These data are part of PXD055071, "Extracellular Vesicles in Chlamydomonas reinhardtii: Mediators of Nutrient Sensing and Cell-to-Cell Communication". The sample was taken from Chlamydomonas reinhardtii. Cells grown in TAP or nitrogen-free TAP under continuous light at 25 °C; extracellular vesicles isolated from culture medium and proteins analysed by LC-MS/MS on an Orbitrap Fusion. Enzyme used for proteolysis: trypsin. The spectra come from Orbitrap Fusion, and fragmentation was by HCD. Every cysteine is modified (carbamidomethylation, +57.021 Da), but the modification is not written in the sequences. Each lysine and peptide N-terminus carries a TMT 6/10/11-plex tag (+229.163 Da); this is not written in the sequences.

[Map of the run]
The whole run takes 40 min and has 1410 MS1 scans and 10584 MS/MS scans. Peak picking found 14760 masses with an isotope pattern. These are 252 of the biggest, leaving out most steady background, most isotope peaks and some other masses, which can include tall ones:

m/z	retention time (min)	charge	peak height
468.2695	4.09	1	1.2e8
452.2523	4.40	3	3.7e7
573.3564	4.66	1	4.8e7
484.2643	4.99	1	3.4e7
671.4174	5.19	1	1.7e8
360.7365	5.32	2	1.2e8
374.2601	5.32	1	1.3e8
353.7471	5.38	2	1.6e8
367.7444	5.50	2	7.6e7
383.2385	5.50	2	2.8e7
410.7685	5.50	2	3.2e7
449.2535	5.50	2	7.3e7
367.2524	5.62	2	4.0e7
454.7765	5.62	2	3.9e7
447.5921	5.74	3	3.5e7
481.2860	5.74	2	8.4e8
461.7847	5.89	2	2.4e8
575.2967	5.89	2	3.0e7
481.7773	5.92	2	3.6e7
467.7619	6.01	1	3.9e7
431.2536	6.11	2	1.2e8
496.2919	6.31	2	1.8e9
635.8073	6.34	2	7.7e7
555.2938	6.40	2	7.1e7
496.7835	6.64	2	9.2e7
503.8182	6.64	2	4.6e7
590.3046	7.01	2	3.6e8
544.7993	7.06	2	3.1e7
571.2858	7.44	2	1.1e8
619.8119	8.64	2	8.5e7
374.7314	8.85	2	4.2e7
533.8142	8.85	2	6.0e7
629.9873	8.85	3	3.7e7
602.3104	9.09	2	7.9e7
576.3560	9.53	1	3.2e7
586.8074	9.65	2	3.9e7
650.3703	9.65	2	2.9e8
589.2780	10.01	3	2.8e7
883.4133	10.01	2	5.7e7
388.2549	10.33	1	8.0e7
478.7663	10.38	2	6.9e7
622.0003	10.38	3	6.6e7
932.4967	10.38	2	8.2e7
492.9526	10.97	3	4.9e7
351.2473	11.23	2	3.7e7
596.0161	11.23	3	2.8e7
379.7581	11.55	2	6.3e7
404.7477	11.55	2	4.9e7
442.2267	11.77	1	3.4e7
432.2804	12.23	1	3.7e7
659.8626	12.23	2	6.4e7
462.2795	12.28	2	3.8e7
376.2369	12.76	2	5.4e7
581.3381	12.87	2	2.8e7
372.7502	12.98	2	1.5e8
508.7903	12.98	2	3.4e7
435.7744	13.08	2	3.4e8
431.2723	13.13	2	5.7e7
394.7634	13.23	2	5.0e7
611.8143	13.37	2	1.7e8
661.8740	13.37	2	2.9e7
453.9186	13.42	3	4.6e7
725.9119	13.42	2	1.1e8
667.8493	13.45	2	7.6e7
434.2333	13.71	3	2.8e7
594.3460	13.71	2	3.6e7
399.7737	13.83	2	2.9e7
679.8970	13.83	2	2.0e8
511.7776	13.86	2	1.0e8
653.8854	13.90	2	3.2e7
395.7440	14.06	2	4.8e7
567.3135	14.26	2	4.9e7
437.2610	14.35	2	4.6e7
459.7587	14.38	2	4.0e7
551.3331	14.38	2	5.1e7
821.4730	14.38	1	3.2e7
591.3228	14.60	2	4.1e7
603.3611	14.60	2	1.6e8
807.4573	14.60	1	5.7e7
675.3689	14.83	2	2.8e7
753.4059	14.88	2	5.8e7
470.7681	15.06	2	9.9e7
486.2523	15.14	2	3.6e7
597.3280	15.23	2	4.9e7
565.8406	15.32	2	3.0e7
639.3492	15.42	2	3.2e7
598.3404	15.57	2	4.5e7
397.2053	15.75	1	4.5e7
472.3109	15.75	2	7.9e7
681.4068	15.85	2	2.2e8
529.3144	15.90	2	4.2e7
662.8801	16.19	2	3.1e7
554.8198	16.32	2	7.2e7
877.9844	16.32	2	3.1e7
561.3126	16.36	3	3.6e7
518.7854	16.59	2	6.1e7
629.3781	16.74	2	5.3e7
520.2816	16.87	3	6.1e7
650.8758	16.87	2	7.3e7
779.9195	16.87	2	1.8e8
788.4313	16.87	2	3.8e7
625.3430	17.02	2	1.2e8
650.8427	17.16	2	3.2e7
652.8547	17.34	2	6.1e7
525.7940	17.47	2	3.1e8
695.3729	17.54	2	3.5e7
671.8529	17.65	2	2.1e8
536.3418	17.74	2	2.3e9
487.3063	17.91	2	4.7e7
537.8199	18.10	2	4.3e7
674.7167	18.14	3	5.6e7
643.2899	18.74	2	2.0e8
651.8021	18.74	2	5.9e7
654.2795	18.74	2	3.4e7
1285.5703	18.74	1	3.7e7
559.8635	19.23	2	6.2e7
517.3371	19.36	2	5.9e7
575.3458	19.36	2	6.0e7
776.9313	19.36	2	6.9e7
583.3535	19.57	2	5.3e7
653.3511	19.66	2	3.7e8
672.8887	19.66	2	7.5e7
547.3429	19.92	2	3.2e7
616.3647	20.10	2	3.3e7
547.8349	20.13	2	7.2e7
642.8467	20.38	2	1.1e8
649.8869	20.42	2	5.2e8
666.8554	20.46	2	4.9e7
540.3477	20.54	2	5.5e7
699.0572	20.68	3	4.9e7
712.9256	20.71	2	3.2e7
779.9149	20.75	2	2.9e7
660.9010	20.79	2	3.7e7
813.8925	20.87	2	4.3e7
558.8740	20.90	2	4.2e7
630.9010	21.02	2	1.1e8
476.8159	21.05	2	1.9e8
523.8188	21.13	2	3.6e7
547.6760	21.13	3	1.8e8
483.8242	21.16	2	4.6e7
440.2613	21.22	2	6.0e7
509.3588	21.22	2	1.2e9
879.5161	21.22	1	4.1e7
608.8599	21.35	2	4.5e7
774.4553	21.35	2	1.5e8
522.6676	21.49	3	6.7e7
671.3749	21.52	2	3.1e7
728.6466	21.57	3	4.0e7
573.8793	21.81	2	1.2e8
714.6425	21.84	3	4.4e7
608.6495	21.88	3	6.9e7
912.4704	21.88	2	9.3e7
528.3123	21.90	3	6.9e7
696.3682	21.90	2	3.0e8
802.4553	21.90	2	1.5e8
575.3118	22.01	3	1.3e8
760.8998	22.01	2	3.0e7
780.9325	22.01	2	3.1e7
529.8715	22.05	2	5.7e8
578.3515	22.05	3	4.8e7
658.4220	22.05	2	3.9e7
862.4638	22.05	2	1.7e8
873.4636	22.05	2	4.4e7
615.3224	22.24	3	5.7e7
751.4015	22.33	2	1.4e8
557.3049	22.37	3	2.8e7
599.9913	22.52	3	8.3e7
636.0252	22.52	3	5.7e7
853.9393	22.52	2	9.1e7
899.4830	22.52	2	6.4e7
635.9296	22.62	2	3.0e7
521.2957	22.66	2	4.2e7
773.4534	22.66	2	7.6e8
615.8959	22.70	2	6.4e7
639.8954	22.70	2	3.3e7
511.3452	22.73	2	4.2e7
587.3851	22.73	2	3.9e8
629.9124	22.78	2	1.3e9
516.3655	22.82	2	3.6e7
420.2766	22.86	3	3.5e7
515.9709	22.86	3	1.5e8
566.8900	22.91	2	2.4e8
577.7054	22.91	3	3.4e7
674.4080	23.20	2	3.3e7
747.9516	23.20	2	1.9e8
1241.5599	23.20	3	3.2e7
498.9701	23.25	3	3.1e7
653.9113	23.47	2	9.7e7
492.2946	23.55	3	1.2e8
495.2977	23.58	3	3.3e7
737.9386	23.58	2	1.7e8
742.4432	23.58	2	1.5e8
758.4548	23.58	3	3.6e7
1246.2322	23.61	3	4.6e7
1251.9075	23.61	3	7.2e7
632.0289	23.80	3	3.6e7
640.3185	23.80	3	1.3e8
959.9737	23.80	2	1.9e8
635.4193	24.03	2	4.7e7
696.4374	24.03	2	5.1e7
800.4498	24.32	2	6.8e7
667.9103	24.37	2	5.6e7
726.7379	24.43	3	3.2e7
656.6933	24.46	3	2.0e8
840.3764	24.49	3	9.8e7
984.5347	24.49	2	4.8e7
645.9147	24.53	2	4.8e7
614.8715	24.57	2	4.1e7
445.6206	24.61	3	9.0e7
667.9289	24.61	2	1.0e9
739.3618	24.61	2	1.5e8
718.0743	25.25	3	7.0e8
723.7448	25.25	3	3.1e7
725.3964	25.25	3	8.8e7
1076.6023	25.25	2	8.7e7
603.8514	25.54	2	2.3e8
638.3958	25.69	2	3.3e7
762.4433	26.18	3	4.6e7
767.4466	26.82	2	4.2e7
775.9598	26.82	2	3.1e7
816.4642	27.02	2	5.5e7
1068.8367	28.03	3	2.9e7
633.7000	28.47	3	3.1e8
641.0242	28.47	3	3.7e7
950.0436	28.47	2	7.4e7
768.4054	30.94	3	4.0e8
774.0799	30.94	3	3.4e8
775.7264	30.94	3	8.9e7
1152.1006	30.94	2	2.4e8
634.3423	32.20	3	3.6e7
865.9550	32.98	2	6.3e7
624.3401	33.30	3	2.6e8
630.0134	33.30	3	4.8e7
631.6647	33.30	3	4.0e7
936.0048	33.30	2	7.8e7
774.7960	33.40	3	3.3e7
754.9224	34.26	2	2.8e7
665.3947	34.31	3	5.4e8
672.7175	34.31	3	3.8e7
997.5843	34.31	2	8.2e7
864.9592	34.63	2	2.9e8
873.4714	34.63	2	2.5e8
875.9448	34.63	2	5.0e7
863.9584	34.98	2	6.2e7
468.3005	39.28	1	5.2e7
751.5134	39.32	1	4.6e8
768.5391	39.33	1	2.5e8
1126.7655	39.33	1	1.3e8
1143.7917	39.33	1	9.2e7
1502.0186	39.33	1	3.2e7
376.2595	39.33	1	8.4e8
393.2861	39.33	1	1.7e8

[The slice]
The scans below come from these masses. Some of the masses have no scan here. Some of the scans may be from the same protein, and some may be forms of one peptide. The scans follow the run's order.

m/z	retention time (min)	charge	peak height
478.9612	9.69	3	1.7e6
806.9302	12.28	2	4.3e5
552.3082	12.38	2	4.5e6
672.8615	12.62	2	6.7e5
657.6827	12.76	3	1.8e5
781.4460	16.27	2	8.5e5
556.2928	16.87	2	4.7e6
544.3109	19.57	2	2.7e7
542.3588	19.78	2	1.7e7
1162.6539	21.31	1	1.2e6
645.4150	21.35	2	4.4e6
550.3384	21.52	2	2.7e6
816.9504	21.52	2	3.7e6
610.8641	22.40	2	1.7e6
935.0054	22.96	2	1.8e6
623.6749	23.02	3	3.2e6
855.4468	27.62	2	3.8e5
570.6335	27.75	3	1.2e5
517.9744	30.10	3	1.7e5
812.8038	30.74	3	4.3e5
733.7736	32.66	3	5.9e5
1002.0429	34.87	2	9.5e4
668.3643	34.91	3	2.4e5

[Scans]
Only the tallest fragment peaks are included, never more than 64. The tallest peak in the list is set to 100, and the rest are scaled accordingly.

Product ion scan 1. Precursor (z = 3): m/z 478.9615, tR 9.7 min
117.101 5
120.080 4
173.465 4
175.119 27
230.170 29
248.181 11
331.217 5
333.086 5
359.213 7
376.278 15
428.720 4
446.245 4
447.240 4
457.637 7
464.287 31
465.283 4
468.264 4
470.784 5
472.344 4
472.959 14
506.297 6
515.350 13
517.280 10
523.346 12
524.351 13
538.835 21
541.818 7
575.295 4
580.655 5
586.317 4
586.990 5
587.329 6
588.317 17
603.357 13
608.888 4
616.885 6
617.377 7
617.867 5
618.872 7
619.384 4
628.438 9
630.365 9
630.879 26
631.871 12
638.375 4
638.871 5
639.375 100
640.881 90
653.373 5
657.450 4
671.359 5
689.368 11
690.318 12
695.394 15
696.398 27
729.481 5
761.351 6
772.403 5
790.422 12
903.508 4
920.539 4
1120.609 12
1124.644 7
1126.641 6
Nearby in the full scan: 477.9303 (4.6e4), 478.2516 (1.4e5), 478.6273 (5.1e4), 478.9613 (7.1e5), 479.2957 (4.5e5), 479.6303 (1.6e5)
Rank 1: EGTATTLKR
How sure: 99%
Alternatives: none
From: ACT domain-containing protein (CHLRE_18g749447v5, A0A2K3CNJ5)
Fragment ions:
- 175.119: y1
- 230.170: cleaved tag
- 331.217: a1
- 359.213: b1
- 472.959: prec-H2O+++
- 515.350: y2-NH3
- 517.280: b3
- 538.835: y8++
- 588.317: b4
- 628.438: y3-NH3
- 630.879: b8++
- 671.359: b5-H2O
- 689.368: b5
- 729.481: y4-NH3
- 772.403: b6-H2O
- 790.422: b6
- 903.508: b7

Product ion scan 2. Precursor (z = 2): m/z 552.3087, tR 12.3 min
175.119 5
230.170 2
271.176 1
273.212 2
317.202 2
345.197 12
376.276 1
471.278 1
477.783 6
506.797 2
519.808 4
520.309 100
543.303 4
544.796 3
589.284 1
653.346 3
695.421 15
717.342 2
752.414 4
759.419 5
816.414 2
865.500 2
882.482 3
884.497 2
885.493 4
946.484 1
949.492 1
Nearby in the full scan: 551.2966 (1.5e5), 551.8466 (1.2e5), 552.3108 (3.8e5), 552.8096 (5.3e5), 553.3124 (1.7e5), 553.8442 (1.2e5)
Rank 1: DPM[Oxidation]QVLR
How sure: 99%
Alternatives: none
From: Ribulose bisphosphate carboxylase small subunit, chloroplastic 1 (RBCS1, P00873) (or a close relative)
Fragment ions:
- 175.119: y1
- 230.170: cleaved tag
- 271.176: y2-NH3
- 317.202: a1
- 345.197: b1
- 520.309: prec-CH4SO++
- 543.303: prec-H2O++
- 589.284: b3
- 653.346: b4-CH4SO
- 695.421: y6-CH4SO
- 717.342: b4
- 752.414: b5-CH4SO
- 759.419: y6
- 816.414: b5
- 865.500: b6-CH4SO

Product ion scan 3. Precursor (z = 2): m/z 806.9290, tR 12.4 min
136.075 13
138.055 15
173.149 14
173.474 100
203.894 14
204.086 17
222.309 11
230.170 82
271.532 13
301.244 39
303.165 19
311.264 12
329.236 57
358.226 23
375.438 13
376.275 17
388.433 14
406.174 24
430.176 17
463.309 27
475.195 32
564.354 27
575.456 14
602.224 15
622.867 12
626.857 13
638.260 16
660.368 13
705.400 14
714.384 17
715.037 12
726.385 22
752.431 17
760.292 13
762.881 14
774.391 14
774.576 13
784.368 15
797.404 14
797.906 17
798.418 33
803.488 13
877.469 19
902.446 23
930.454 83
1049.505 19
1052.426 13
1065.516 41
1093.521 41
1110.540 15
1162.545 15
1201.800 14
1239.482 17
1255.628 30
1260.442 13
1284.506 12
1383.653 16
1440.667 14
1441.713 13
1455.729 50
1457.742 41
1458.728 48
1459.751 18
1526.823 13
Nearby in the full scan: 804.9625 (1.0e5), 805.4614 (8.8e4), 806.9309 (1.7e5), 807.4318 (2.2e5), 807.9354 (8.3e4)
Rank 1: QQCGAQFTSK
How sure: 60%
Alternatives: none
From: Cullin family profile domain-containing protein (CHLRE_17g734400v5, A0A2K3CR94), if the peptide is right
Fragment ions:
- 230.170: cleaved tag
- 358.226: b1
- 376.275: y1
- 463.309: y2
- 564.354: y3
- 774.391: b5
- 798.418: prec-NH3++
- 902.446: b6
- 1049.505: b7
- 1110.540: y8-NH3
- 1255.628: y9

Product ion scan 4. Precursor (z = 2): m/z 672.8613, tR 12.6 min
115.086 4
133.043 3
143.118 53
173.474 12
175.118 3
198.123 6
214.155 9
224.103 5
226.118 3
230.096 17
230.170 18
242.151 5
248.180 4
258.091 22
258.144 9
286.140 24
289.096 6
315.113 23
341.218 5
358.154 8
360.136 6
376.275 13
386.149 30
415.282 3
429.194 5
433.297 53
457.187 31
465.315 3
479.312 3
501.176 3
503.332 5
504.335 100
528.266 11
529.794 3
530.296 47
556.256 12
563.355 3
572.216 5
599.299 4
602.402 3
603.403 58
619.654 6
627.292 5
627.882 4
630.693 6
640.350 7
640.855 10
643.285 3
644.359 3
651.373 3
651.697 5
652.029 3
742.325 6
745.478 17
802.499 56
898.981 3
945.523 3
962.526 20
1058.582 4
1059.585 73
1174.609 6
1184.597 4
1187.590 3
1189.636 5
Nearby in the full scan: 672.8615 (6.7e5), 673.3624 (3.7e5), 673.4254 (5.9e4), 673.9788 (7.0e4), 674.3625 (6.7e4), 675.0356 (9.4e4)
Rank 1: no reliable match

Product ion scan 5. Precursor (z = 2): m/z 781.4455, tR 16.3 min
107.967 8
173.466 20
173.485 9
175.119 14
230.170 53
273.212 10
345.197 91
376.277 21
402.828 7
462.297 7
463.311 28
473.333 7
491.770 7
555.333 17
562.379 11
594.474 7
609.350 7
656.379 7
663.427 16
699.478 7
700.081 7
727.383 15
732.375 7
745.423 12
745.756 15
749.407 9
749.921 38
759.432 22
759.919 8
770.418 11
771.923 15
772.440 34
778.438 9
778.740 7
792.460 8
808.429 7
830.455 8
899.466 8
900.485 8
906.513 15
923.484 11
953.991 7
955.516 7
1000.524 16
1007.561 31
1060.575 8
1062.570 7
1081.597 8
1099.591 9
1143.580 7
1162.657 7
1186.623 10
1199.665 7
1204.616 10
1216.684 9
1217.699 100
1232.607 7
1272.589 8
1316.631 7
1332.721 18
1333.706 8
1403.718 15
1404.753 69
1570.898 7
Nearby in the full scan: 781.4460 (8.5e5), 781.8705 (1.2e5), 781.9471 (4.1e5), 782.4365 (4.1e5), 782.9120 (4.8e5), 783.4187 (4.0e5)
Rank 1: DPITNETVSK
How sure: 99%
Alternatives: none
From: V-type proton ATPase subunit a (CHLRE_09g402500v5, A8J1K0)
Fragment ions:
- 230.170: cleaved tag
- 345.197: b1
- 376.277: y1
- 463.311: y2
- 555.333: b3
- 562.379: y3
- 609.350: y9++
- 656.379: b4
- 663.427: y4
- 770.418: b5
- 772.440: prec-H2O++
- 792.460: y5
- 899.466: b6
- 906.513: y6
- 1000.524: b7
- 1007.561: y7
- 1099.591: b8
- 1186.623: b9
- 1199.665: y9-H2O
- 1217.699: y9

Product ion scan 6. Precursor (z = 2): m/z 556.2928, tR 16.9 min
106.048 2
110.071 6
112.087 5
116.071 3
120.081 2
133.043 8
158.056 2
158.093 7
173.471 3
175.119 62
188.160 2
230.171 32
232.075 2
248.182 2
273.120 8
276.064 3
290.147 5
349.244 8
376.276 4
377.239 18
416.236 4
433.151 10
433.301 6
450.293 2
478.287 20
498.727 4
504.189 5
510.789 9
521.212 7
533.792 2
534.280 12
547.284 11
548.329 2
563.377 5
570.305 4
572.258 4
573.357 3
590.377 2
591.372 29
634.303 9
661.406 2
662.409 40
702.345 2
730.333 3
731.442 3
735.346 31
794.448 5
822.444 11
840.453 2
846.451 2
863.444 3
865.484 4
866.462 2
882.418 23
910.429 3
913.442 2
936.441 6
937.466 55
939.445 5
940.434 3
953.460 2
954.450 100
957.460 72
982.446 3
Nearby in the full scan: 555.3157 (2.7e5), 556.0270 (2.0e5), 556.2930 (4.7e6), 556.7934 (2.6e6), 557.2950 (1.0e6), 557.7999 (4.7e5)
Rank 1: FTIACDR
How sure: 99%
Alternatives: none
From: Uncharacterized protein (CHLRE_04g225900v5, A8IT75)
Fragment ions:
- 112.087: imm R-NH3
- 120.081: imm F
- 133.043: imm C(cam)
- 158.093: y1-NH3
- 175.119: y1
- 230.171: cleaved tag
- 232.075: int. AC
- 273.120: y2-NH3
- 276.064: int. CD
- 290.147: y2
- 349.244: a1
- 377.239: b1
- 433.151: y3-NH3
- 450.293: a2
- 478.287: b2
- 504.189: y4-NH3
- 521.212: y4
- 547.284: prec-H2O++
- 563.377: a3
- 573.357: b3-H2O
- 591.372: b3
- 634.303: y5
- 662.409: b4
- 735.346: y6
- 794.448: a5
- 822.444: b5
- 937.466: b6

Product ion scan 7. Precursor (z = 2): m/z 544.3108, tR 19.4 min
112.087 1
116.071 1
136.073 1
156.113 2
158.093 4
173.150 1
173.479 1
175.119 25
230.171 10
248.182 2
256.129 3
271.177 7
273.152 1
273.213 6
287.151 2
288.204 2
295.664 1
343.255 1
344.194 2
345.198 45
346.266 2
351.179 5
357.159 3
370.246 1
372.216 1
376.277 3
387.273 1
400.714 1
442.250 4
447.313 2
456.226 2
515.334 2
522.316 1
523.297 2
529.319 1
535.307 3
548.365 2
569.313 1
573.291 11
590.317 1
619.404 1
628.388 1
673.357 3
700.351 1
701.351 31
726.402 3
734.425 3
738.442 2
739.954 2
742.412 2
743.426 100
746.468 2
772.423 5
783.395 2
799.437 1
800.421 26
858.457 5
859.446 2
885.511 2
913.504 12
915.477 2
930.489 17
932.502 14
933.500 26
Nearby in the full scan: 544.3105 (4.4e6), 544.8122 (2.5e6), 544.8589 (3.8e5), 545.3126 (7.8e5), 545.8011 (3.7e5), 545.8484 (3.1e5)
Compared with scan 2, the neutral mass is about 16.00 Da lighter. The peaks in common include scan 2's b1 and y1. Moved by the same mass: that scan's b3 to 573.291, b4 to 701.351, b5 to 800.421, y6 to 743.426.
Rank 1: DPMQVLR
How sure: 99%
Alternatives: none
From: Ribulose bisphosphate carboxylase small subunit, chloroplastic 1 (RBCS1, P00873) (or a close relative)
Fragment ions:
- 112.087: imm R-NH3
- 158.093: y1-NH3
- 175.119: y1
- 230.171: cleaved tag
- 271.177: y2-NH3
- 288.204: y2
- 345.198: b1
- 357.159: int. PMQ
- 370.246: y3-NH3
- 372.216: y6++
- 387.273: y3
- 442.250: b2
- 456.226: int. PMQV
- 515.334: y4
- 535.307: prec-H2O++
- 569.313: int. PMQVL
- 573.291: b3
- 673.357: a4
- 701.351: b4
- 726.402: y6-NH3
- 743.426: y6
- 772.423: a5
- 783.395: b5-NH3
- 800.421: b5
- 885.511: a6
- 913.504: b6

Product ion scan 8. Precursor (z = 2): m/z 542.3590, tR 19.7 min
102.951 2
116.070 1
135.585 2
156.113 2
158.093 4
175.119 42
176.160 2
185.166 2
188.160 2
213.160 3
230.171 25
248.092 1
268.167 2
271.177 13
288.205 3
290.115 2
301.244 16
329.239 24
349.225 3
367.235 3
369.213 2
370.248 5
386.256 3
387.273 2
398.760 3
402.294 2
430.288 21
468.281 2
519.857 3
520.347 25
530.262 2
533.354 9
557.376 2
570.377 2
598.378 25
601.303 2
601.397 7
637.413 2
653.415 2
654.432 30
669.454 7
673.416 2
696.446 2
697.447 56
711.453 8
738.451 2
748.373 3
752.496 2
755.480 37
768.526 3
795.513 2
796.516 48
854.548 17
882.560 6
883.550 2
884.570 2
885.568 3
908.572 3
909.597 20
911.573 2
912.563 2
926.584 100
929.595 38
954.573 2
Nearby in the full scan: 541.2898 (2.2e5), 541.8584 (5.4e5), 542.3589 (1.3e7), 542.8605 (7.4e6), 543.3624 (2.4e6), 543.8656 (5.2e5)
Rank 1: VTPAVVIR
How sure: 99%
Alternatives: none
From: Uncharacterized protein (CHLRE_04g211800v5, A8J9W0)
Fragment ions:
- 158.093: y1-NH3
- 175.119: y1
- 185.166: int. VI-CO
- 213.160: int. VI
- 230.171: cleaved tag
- 268.167: int. PAV
- 271.177: y2-NH3
- 288.205: y2
- 301.244: a1
- 329.239: b1
- 367.235: int. PAVV
- 369.213: int. TPAV
- 370.248: y3-NH3
- 387.273: y3
- 402.294: a2
- 430.288: b2
- 533.354: prec-H2O++
- 557.376: y5
- 598.378: b4
- 654.432: y6
- 669.454: a5
- 697.447: b5
- 738.451: y7-NH3
- 755.480: y7
- 796.516: b6
- 909.597: b7

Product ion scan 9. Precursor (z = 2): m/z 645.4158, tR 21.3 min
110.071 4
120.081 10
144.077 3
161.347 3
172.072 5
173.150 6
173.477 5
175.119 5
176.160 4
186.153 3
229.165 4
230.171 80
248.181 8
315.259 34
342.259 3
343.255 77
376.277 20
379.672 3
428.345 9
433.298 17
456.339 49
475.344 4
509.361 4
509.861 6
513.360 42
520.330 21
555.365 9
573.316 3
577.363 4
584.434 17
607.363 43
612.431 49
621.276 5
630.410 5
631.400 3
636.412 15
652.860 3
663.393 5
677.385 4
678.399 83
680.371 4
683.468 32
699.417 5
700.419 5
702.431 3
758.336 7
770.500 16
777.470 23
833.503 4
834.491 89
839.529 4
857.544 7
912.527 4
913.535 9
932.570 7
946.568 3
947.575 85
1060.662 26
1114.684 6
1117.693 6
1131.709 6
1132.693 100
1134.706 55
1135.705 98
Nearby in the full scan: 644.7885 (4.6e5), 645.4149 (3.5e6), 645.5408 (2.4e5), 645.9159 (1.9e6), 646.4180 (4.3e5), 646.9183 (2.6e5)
Rank 1: LLGVASSGK
How sure: 99%
Alternatives: none
From: ACT domain-containing protein (CHLRE_18g749447v5, A0A2K3CNJ5)
Fragment ions:
- 230.171: cleaved tag
- 315.259: a1
- 343.255: b1
- 376.277: y1
- 428.345: a2
- 433.298: y2
- 456.339: b2
- 513.360: b3
- 520.330: y3
- 584.434: a4
- 607.363: y4
- 612.431: b4
- 636.412: prec-H2O++
- 678.399: y5
- 683.468: b5
- 770.500: b6
- 777.470: y6
- 834.491: y7
- 839.529: b7-H2O
- 947.575: y8

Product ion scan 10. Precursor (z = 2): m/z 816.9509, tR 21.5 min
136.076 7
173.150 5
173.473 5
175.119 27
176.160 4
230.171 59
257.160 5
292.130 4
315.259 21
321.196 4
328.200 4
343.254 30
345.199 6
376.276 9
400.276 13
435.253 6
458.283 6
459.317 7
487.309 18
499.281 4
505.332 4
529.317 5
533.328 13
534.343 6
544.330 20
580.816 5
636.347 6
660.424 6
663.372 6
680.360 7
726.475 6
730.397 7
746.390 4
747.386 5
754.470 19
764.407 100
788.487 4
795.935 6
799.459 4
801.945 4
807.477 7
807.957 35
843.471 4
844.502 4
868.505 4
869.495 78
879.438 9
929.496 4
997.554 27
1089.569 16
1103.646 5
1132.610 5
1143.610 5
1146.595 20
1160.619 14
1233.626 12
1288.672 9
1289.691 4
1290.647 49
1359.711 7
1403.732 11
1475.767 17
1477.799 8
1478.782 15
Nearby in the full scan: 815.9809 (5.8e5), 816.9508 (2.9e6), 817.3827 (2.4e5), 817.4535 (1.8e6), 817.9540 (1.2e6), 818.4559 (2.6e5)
Rank 1: LGSGPLDQYQAVR
How sure: 99%
Alternatives: none
From: ACT domain-containing protein (CHLRE_18g749447v5, A0A2K3CNJ5)
Fragment ions:
- 136.076: imm Y
- 175.119: y1
- 230.171: cleaved tag
- 257.160: y2-NH3
- 292.130: int. QY
- 315.259: a1
- 328.200: y3-NH3
- 343.254: b1
- 400.276: b2
- 459.317: a3
- 487.309: b3
- 544.330: b4
- 636.347: y5
- 726.475: a6
- 747.386: y6-NH3
- 754.470: b6
- 764.407: y6
- 869.495: b7
- 879.438: y7
- 997.554: b8
- 1089.569: y9
- 1146.595: y10
- 1160.619: b9
- 1233.626: y11
- 1288.672: b10
- 1290.647: y12
- 1359.711: b11

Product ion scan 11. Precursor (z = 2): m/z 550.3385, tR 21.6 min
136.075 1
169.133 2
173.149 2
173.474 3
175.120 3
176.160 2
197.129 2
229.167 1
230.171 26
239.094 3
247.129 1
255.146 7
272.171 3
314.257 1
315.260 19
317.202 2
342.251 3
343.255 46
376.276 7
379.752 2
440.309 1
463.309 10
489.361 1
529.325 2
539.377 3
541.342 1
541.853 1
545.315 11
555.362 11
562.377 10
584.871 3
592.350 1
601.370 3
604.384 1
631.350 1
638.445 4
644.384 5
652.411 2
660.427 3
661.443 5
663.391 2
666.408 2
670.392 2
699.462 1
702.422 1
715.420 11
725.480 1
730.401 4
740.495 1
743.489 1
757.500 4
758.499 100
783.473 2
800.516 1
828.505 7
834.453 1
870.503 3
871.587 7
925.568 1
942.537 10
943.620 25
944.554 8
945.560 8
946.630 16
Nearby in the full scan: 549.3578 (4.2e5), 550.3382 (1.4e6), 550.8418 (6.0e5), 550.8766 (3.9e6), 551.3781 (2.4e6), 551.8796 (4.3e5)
Rank 1: SIDVALPR
How sure: 99%
Alternatives: none
From: Cullin family profile domain-containing protein (CHLRE_17g734400v5, A0A2K3CR94)
Fragment ions:
- 175.120: y1
- 230.171: cleaved tag
- 255.146: y2-NH3
- 272.171: y2
- 317.202: b1
- 545.315: b3
- 555.362: y5
- 644.384: b4
- 670.392: y6
- 715.420: b5
- 783.473: y7
- 828.505: b6
- 925.568: b7

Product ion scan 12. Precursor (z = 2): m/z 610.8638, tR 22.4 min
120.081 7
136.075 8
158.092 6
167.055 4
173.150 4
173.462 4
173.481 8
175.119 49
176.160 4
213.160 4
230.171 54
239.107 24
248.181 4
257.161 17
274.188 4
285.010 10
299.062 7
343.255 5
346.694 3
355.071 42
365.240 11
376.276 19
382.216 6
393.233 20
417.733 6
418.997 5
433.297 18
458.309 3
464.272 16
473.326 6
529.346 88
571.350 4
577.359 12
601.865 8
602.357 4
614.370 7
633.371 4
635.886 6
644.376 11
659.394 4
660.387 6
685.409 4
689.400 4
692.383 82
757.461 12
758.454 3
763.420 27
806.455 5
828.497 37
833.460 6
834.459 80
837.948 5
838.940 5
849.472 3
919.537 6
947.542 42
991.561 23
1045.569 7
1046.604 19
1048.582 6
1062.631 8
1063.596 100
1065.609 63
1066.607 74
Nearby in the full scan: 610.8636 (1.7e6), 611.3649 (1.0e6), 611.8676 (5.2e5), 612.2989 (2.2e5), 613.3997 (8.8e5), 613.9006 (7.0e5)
Rank 1: YAIDAAIVR
How sure: 99%
Alternatives: none
From: Cullin family profile domain-containing protein (CHLRE_17g734400v5, A0A2K3CR94)
Fragment ions:
- 136.075: imm Y
- 158.092: y1-NH3
- 175.119: y1
- 213.160: int. IV
- 230.171: cleaved tag
- 257.161: y2-NH3
- 274.188: y2
- 365.240: a1
- 393.233: b1
- 458.309: y4
- 464.272: b2
- 529.346: y5
- 577.359: b3
- 601.865: prec-H2O++
- 602.357: prec-NH3++
- 644.376: y6
- 692.383: b4
- 757.461: y7
- 763.420: b5
- 828.497: y8
- 834.459: b6
- 947.542: b7
- 1046.604: b8

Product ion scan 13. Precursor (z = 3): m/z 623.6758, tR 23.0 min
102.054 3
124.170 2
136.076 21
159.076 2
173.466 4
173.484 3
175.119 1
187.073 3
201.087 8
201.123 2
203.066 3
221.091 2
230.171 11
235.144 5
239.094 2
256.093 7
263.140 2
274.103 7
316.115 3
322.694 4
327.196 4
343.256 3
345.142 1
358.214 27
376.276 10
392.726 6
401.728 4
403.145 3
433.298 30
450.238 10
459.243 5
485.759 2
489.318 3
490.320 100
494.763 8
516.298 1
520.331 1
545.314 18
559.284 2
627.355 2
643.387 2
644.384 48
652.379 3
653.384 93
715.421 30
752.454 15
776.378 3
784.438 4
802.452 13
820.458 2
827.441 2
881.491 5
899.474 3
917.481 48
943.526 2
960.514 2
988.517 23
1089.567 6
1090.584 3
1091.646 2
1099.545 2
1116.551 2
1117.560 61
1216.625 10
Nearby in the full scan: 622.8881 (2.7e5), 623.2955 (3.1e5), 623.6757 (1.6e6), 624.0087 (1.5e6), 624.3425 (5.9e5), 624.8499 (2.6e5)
Rank 1: ISDVASDAEVYGGK
How sure: 90%
Alternatives: none
From: ACT domain-containing protein (CHLRE_18g749447v5, A0A2K3CNJ5)
Fragment ions:
- 102.054: imm E
- 136.076: imm Y
- 159.076: int. AS
- 187.073: int. DA
- 201.087: int. AE
- 203.066: int. SD
- 221.091: int. YG
- 230.171: cleaved tag
- 235.144: int. VY-CO
- 256.093: int. ASD-H2O
- 263.140: int. VY
- 274.103: int. ASD
- 316.115: int. DAE
- 327.196: y4++
- 343.256: b1
- 345.142: int. ASDA
- 376.276: y1
- 403.145: int. SDAE
- 433.298: y2
- 490.320: y3
- 545.314: b3
- 644.384: b4
- 653.384: y4
- 715.421: b5
- 752.454: y5
- 784.438: b6-H2O
- 802.452: b6
- 881.491: y6
- 899.474: b7-H2O
- 917.481: b7
- 988.517: b8
- 1089.567: a9
- 1099.545: b9-H2O
- 1117.560: b9
- 1216.625: b10

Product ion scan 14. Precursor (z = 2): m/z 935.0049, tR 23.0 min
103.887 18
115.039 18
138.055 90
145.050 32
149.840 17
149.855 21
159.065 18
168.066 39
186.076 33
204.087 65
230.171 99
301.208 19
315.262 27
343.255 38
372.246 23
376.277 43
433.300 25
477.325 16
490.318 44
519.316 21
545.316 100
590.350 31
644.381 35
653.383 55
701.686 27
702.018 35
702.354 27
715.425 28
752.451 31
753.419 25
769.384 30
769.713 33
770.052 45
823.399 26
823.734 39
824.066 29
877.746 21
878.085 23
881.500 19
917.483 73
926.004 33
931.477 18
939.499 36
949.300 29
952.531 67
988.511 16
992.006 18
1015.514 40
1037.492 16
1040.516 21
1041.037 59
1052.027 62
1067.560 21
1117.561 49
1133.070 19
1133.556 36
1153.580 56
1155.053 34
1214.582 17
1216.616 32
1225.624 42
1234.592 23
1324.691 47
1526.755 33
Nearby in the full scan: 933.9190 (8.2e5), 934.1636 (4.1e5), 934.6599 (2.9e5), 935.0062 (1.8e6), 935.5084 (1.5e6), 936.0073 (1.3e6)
Same neutral mass as scan 13, in a different charge state and at about the same time. Shared peaks include that scan's b9, b10, y1, y2, y3, y4, y5 and y6.
Rank 1: ISDVASDAEVYGGK
How sure: 99%
Alternatives: none
From: ACT domain-containing protein (CHLRE_18g749447v5, A0A2K3CNJ5)
Fragment ions:
- 230.171: cleaved tag
- 315.262: a1
- 343.255: b1
- 376.277: y1
- 433.300: y2
- 490.318: y3
- 545.316: b3
- 644.381: b4
- 653.383: y4
- 715.425: b5
- 752.451: y5
- 881.500: y6
- 917.483: b7
- 926.004: prec-H2O++
- 952.531: y7
- 988.511: b8
- 1067.560: y8
- 1117.561: b9
- 1216.616: b10
- 1225.624: y10
- 1324.691: y11
- 1526.755: y13

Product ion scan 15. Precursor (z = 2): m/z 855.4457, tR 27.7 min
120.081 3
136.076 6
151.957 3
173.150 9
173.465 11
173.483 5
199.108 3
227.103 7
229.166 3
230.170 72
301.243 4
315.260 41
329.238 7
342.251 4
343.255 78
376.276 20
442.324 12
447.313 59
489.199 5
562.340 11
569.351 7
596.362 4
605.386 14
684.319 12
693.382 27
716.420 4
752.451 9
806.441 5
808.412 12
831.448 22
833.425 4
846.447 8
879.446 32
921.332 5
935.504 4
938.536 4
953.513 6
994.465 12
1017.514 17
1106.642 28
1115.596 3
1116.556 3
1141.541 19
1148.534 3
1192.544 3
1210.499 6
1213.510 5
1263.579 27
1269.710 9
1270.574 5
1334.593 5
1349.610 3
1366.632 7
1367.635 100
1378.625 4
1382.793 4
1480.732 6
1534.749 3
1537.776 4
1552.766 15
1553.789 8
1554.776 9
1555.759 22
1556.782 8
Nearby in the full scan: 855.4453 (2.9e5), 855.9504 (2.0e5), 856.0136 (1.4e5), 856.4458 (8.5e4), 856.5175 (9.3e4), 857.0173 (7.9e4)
Rank 1: LPEFDADMDAK
How sure: 99%
Alternatives: none
From: ACT domain-containing protein (CHLRE_18g749447v5, A0A2K3CNJ5)
Fragment ions:
- 120.081: imm F
- 199.108: int. PE-CO
- 227.103: int. PE
- 230.170: cleaved tag
- 315.260: a1
- 343.255: b1
- 376.276: y1
- 447.313: y2
- 489.199: int. PEFD
- 562.340: y3
- 569.351: b3
- 684.319: y10++
- 693.382: y4
- 716.420: b4
- 808.412: y5
- 831.448: b5
- 846.447: prec-H2O++
- 879.446: y6
- 994.465: y7
- 1017.514: b7
- 1141.541: y8
- 1263.579: b9
- 1270.574: y9
- 1367.635: y10

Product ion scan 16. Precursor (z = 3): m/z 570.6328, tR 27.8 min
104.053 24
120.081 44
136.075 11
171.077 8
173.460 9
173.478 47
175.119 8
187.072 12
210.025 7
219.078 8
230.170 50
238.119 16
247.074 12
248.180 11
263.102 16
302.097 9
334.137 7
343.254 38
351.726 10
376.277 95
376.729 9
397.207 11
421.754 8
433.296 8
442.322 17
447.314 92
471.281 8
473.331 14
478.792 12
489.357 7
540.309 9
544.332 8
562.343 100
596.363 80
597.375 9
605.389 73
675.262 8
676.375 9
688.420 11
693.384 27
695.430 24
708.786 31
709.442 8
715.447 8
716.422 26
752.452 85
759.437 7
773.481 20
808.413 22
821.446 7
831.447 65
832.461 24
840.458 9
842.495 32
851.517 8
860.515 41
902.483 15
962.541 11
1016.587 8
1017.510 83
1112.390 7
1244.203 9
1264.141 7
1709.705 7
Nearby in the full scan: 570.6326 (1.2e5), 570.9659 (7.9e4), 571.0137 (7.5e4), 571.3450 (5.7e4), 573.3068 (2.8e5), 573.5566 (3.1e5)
Same neutral mass as scan 15, in a different charge state and at about the same time. The peaks in common include scan 15's b4, b5, b7, y1, y2, y3, y4 and y5.
Rank 1: LPEFDADMDAK
How sure: 99%
Alternatives: none
From: ACT domain-containing protein (CHLRE_18g749447v5, A0A2K3CNJ5)
Fragment ions:
- 104.053: imm M
- 120.081: imm F
- 187.072: int. DA
- 230.170: cleaved tag
- 247.074: int. DM
- 263.102: int. FD
- 302.097: int. DAD
- 343.254: b1
- 376.277: y1
- 447.314: y2
- 544.332: y3-H2O
- 562.343: y3
- 675.262: int. PEFDAD
- 693.384: y4
- 716.422: b4
- 808.413: y5
- 831.447: b5
- 902.483: b6
- 1017.510: b7

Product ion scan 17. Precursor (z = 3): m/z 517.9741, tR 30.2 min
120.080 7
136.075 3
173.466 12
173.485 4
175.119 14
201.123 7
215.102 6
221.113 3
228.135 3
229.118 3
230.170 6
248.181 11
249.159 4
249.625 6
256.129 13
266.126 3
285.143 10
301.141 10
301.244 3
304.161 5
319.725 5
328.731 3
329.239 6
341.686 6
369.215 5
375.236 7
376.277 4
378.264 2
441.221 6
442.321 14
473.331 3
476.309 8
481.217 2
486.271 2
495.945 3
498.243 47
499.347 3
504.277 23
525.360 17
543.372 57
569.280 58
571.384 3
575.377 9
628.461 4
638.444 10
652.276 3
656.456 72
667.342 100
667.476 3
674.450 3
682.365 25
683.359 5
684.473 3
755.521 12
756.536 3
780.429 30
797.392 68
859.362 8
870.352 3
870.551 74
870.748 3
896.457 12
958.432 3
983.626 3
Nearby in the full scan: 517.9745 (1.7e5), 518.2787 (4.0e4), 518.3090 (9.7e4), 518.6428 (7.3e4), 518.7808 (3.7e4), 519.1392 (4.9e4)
Rank 1: VLTLVDLAGHER
How sure: 99%
Alternatives: none
From: Elongation factor Tu, chloroplastic (CHLRE_03g159650v5, A0A2K3DWB3)
Fragment ions:
- 175.119: y1
- 201.123: int. DL-CO
- 215.102: int. VD
- 221.113: y3++
- 229.118: int. DL
- 230.170: cleaved tag
- 249.625: y4++
- 266.126: int. AGH
- 285.143: y5++
- 301.244: a1
- 304.161: y2
- 329.239: b1
- 341.686: y6++
- 441.221: y3
- 442.321: b2
- 481.217: y4-NH3
- 498.243: y4
- 525.360: b3-H2O
- 543.372: b3
- 569.280: y5
- 628.461: a4
- 638.444: b4-H2O
- 656.456: b4
- 682.365: y6
- 755.521: b5
- 797.392: y7
- 870.551: b6
- 896.457: y8

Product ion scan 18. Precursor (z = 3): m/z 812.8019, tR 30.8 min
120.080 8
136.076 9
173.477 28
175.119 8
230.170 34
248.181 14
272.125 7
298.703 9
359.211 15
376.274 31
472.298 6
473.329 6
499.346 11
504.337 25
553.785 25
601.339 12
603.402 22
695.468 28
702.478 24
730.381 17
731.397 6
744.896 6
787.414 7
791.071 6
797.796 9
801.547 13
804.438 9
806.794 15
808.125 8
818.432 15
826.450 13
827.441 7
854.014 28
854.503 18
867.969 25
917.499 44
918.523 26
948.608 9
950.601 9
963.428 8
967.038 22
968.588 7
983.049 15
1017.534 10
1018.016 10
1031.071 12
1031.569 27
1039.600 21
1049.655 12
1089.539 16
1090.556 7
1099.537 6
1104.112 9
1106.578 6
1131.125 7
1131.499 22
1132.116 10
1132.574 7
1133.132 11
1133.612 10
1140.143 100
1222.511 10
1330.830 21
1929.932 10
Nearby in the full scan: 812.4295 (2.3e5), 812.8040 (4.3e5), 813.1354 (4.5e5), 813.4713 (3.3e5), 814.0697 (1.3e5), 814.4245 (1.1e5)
Rank 1: ELEEGYRPAITFVVVQK
How sure: 99%
Alternatives: none
From: Argonaute-like protein (CHLRE_16g689647v5, A0A2K3CW87)
Fragment ions:
- 120.080: imm F
- 136.076: imm Y
- 230.170: cleaved tag
- 359.211: b1
- 376.274: y1
- 472.298: b2
- 504.337: y2
- 553.785: b7++
- 601.339: b3
- 603.402: y3
- 702.478: y4
- 730.381: b4
- 744.896: b11++
- 787.414: b5
- 801.547: y5
- 806.794: prec-H2O+++
- 818.432: b12++
- 854.014: y13++
- 867.969: b13++
- 917.499: b14++
- 918.523: y14++
- 948.608: y6
- 967.038: b15++
- 983.049: y15++
- 1031.071: b16++
- 1031.569: b16++ 13C
- 1039.600: y16++
- 1049.655: y7
- 1089.539: b7-NH3
- 1106.578: b7
- 1330.830: y10

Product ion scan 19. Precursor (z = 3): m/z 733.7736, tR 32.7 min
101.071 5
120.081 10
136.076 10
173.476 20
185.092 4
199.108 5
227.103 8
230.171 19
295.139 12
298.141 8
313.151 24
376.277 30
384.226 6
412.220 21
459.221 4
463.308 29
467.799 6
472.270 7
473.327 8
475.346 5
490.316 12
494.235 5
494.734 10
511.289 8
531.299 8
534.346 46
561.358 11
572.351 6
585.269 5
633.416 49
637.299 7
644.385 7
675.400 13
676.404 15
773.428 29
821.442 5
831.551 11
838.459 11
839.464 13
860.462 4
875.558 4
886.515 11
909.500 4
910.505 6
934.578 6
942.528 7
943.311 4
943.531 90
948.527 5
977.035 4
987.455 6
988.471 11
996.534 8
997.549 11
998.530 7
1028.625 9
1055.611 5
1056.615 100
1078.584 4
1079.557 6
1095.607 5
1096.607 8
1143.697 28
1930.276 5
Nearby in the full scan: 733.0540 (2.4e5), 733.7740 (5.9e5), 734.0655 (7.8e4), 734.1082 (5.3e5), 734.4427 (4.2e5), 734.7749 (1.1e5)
Rank 1: VSDIELGIPSQVVVASK
How sure: 99%
Alternatives: none
From: Argonaute-like protein (CHLRE_16g689647v5, A0A2K3CW87)
Fragment ions:
- 101.071: imm Q
- 185.092: int. PS
- 230.171: cleaved tag
- 295.139: int. PSQ-H2O
- 313.151: int. PSQ
- 376.277: y1
- 412.220: int. PSQV
- 463.308: y2
- 511.289: int. PSQVV
- 531.299: b3
- 534.346: y3
- 572.351: y9++
- 633.416: y4
- 644.385: b4
- 773.428: b5
- 831.551: y6
- 886.515: b6
- 943.531: b7
- 1028.625: y8-H2O
- 1056.615: b8
- 1143.697: y9

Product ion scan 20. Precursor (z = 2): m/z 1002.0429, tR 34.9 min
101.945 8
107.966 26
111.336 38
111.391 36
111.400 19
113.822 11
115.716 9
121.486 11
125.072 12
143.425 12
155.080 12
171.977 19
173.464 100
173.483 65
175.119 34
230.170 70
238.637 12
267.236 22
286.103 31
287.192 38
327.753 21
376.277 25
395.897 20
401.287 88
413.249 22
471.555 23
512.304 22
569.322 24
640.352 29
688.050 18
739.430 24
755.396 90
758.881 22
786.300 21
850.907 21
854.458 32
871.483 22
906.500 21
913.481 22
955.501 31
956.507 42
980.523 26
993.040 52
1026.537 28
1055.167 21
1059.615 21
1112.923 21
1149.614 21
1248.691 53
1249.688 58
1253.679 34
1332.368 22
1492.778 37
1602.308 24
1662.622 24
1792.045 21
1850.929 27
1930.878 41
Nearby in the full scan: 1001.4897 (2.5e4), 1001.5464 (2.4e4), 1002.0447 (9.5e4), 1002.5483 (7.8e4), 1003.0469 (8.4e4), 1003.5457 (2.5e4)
Rank 1: GPGAGADVTAAGVFSDLLR
How sure: 99%
Alternatives: none
From: ACT domain-containing protein (CHLRE_18g749447v5, A0A2K3CNJ5)
Fragment ions:
- 175.119: y1
- 230.170: cleaved tag
- 287.192: b1
- 401.287: y3
- 512.304: b4
- 569.322: b5
- 640.352: b6
- 755.396: b7
- 854.458: b8
- 906.500: y8
- 955.501: b9
- 993.040: prec-H2O++
- 1026.537: b10
- 1149.614: y11
- 1248.691: y12
- 1249.688: y12 13C
- 1253.679: b13

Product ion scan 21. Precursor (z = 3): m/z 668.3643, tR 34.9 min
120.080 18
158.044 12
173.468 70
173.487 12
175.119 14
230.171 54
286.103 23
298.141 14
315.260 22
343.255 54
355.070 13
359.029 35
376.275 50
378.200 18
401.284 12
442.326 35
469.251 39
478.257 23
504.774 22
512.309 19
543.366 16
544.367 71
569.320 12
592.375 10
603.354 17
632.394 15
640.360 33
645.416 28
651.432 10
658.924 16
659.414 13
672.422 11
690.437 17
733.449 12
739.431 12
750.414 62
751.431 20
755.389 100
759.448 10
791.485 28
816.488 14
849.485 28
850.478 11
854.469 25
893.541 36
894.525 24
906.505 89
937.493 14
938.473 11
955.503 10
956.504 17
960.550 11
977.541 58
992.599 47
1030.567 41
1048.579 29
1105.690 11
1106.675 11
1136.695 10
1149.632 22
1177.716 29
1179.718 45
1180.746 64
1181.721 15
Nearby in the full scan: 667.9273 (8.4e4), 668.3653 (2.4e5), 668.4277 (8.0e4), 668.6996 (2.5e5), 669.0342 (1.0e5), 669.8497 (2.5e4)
The same neutral mass as scan 20, in a different charge state and at about the same time. Shared peaks include that scan's b6, b7, b8, b9, y1, y3, y8 and y11.
Rank 1: GPGAGADVTAAGVFSDLLR
How sure: 99%
Alternatives: none
From: ACT domain-containing protein (CHLRE_18g749447v5, A0A2K3CNJ5)
Fragment ions:
- 120.080: imm F
- 175.119: y1
- 230.171: cleaved tag
- 401.284: y3
- 512.309: b4
- 569.320: b5
- 603.354: y5
- 640.360: b6
- 750.414: y6
- 755.389: b7
- 849.485: y7
- 854.469: b8
- 906.505: y8
- 937.493: b9-H2O
- 955.503: b9
- 977.541: y9
- 1030.567: y10-H2O
- 1048.579: y10
- 1149.632: y11

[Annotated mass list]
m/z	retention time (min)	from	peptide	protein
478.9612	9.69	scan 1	EGTATTLKR	ACT domain-containing protein (A0A2K3CNJ5)
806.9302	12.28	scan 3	QQCGAQFTSK (uncertain)	Cullin family profile domain-containing protein (A0A2K3CR94), if the peptide is right
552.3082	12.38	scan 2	DPM[Oxidation]QVLR	RBCS1 (or a close relative)
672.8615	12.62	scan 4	unlabelled	-
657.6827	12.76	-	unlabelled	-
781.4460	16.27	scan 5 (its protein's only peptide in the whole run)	DPITNETVSK	V-type proton ATPase subunit a (A8J1K0) (rests on one peptide)
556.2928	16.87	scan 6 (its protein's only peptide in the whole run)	FTIACDR	Uncharacterized protein (A8IT75) (rests on one peptide)
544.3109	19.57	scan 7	DPMQVLR	RBCS1 (or a close relative)
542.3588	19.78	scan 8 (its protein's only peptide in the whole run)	VTPAVVIR	Uncharacterized protein (A8J9W0) (rests on one peptide)
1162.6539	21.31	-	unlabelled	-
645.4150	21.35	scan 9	LLGVASSGK	ACT domain-containing protein (A0A2K3CNJ5)
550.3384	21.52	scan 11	SIDVALPR	Cullin family profile domain-containing protein (A0A2K3CR94)
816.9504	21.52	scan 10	LGSGPLDQYQAVR	ACT domain-containing protein (A0A2K3CNJ5)
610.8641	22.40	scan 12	YAIDAAIVR	Cullin family profile domain-containing protein (A0A2K3CR94)
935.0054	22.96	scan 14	ISDVASDAEVYGGK	ACT domain-containing protein (A0A2K3CNJ5)
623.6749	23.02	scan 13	ISDVASDAEVYGGK	ACT domain-containing protein (A0A2K3CNJ5)
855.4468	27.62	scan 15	LPEFDADMDAK	ACT domain-containing protein (A0A2K3CNJ5)
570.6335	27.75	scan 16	LPEFDADMDAK	ACT domain-containing protein (A0A2K3CNJ5)
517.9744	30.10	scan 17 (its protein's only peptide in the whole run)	VLTLVDLAGHER	Elongation factor Tu, chloroplastic (A0A2K3DWB3) (rests on one peptide)
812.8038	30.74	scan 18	ELEEGYRPAITFVVVQK	Argonaute-like protein (A0A2K3CW87)
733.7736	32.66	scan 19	VSDIELGIPSQVVVASK	Argonaute-like protein (A0A2K3CW87)
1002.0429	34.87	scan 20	GPGAGADVTAAGVFSDLLR	ACT domain-containing protein (A0A2K3CNJ5)
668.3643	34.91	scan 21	GPGAGADVTAAGVFSDLLR	ACT domain-containing protein (A0A2K3CNJ5)

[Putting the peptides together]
- Scans 1, 9, 10, 13, 14, 15, 16, 20 and 21: 6 peptides of ACT domain-containing protein (CHLRE_18g749447v5, A0A2K3CNJ5). These scans cover residues 291-299, 390-403, 601-609, 682-694, 823-833 and 896-914 of its 923 residues.
- Scans 11 and 12: 2 peptides of Cullin family profile domain-containing protein (CHLRE_17g734400v5, A0A2K3CR94). These scans cover residues 528-535 and 680-688 of its 747 residues. Scan 3 may belong here too.
- Scans 18 and 19: 2 peptides of Argonaute-like protein (CHLRE_16g689647v5, A0A2K3CW87). These scans cover residues 707-723 and 882-898 of its 1053 residues.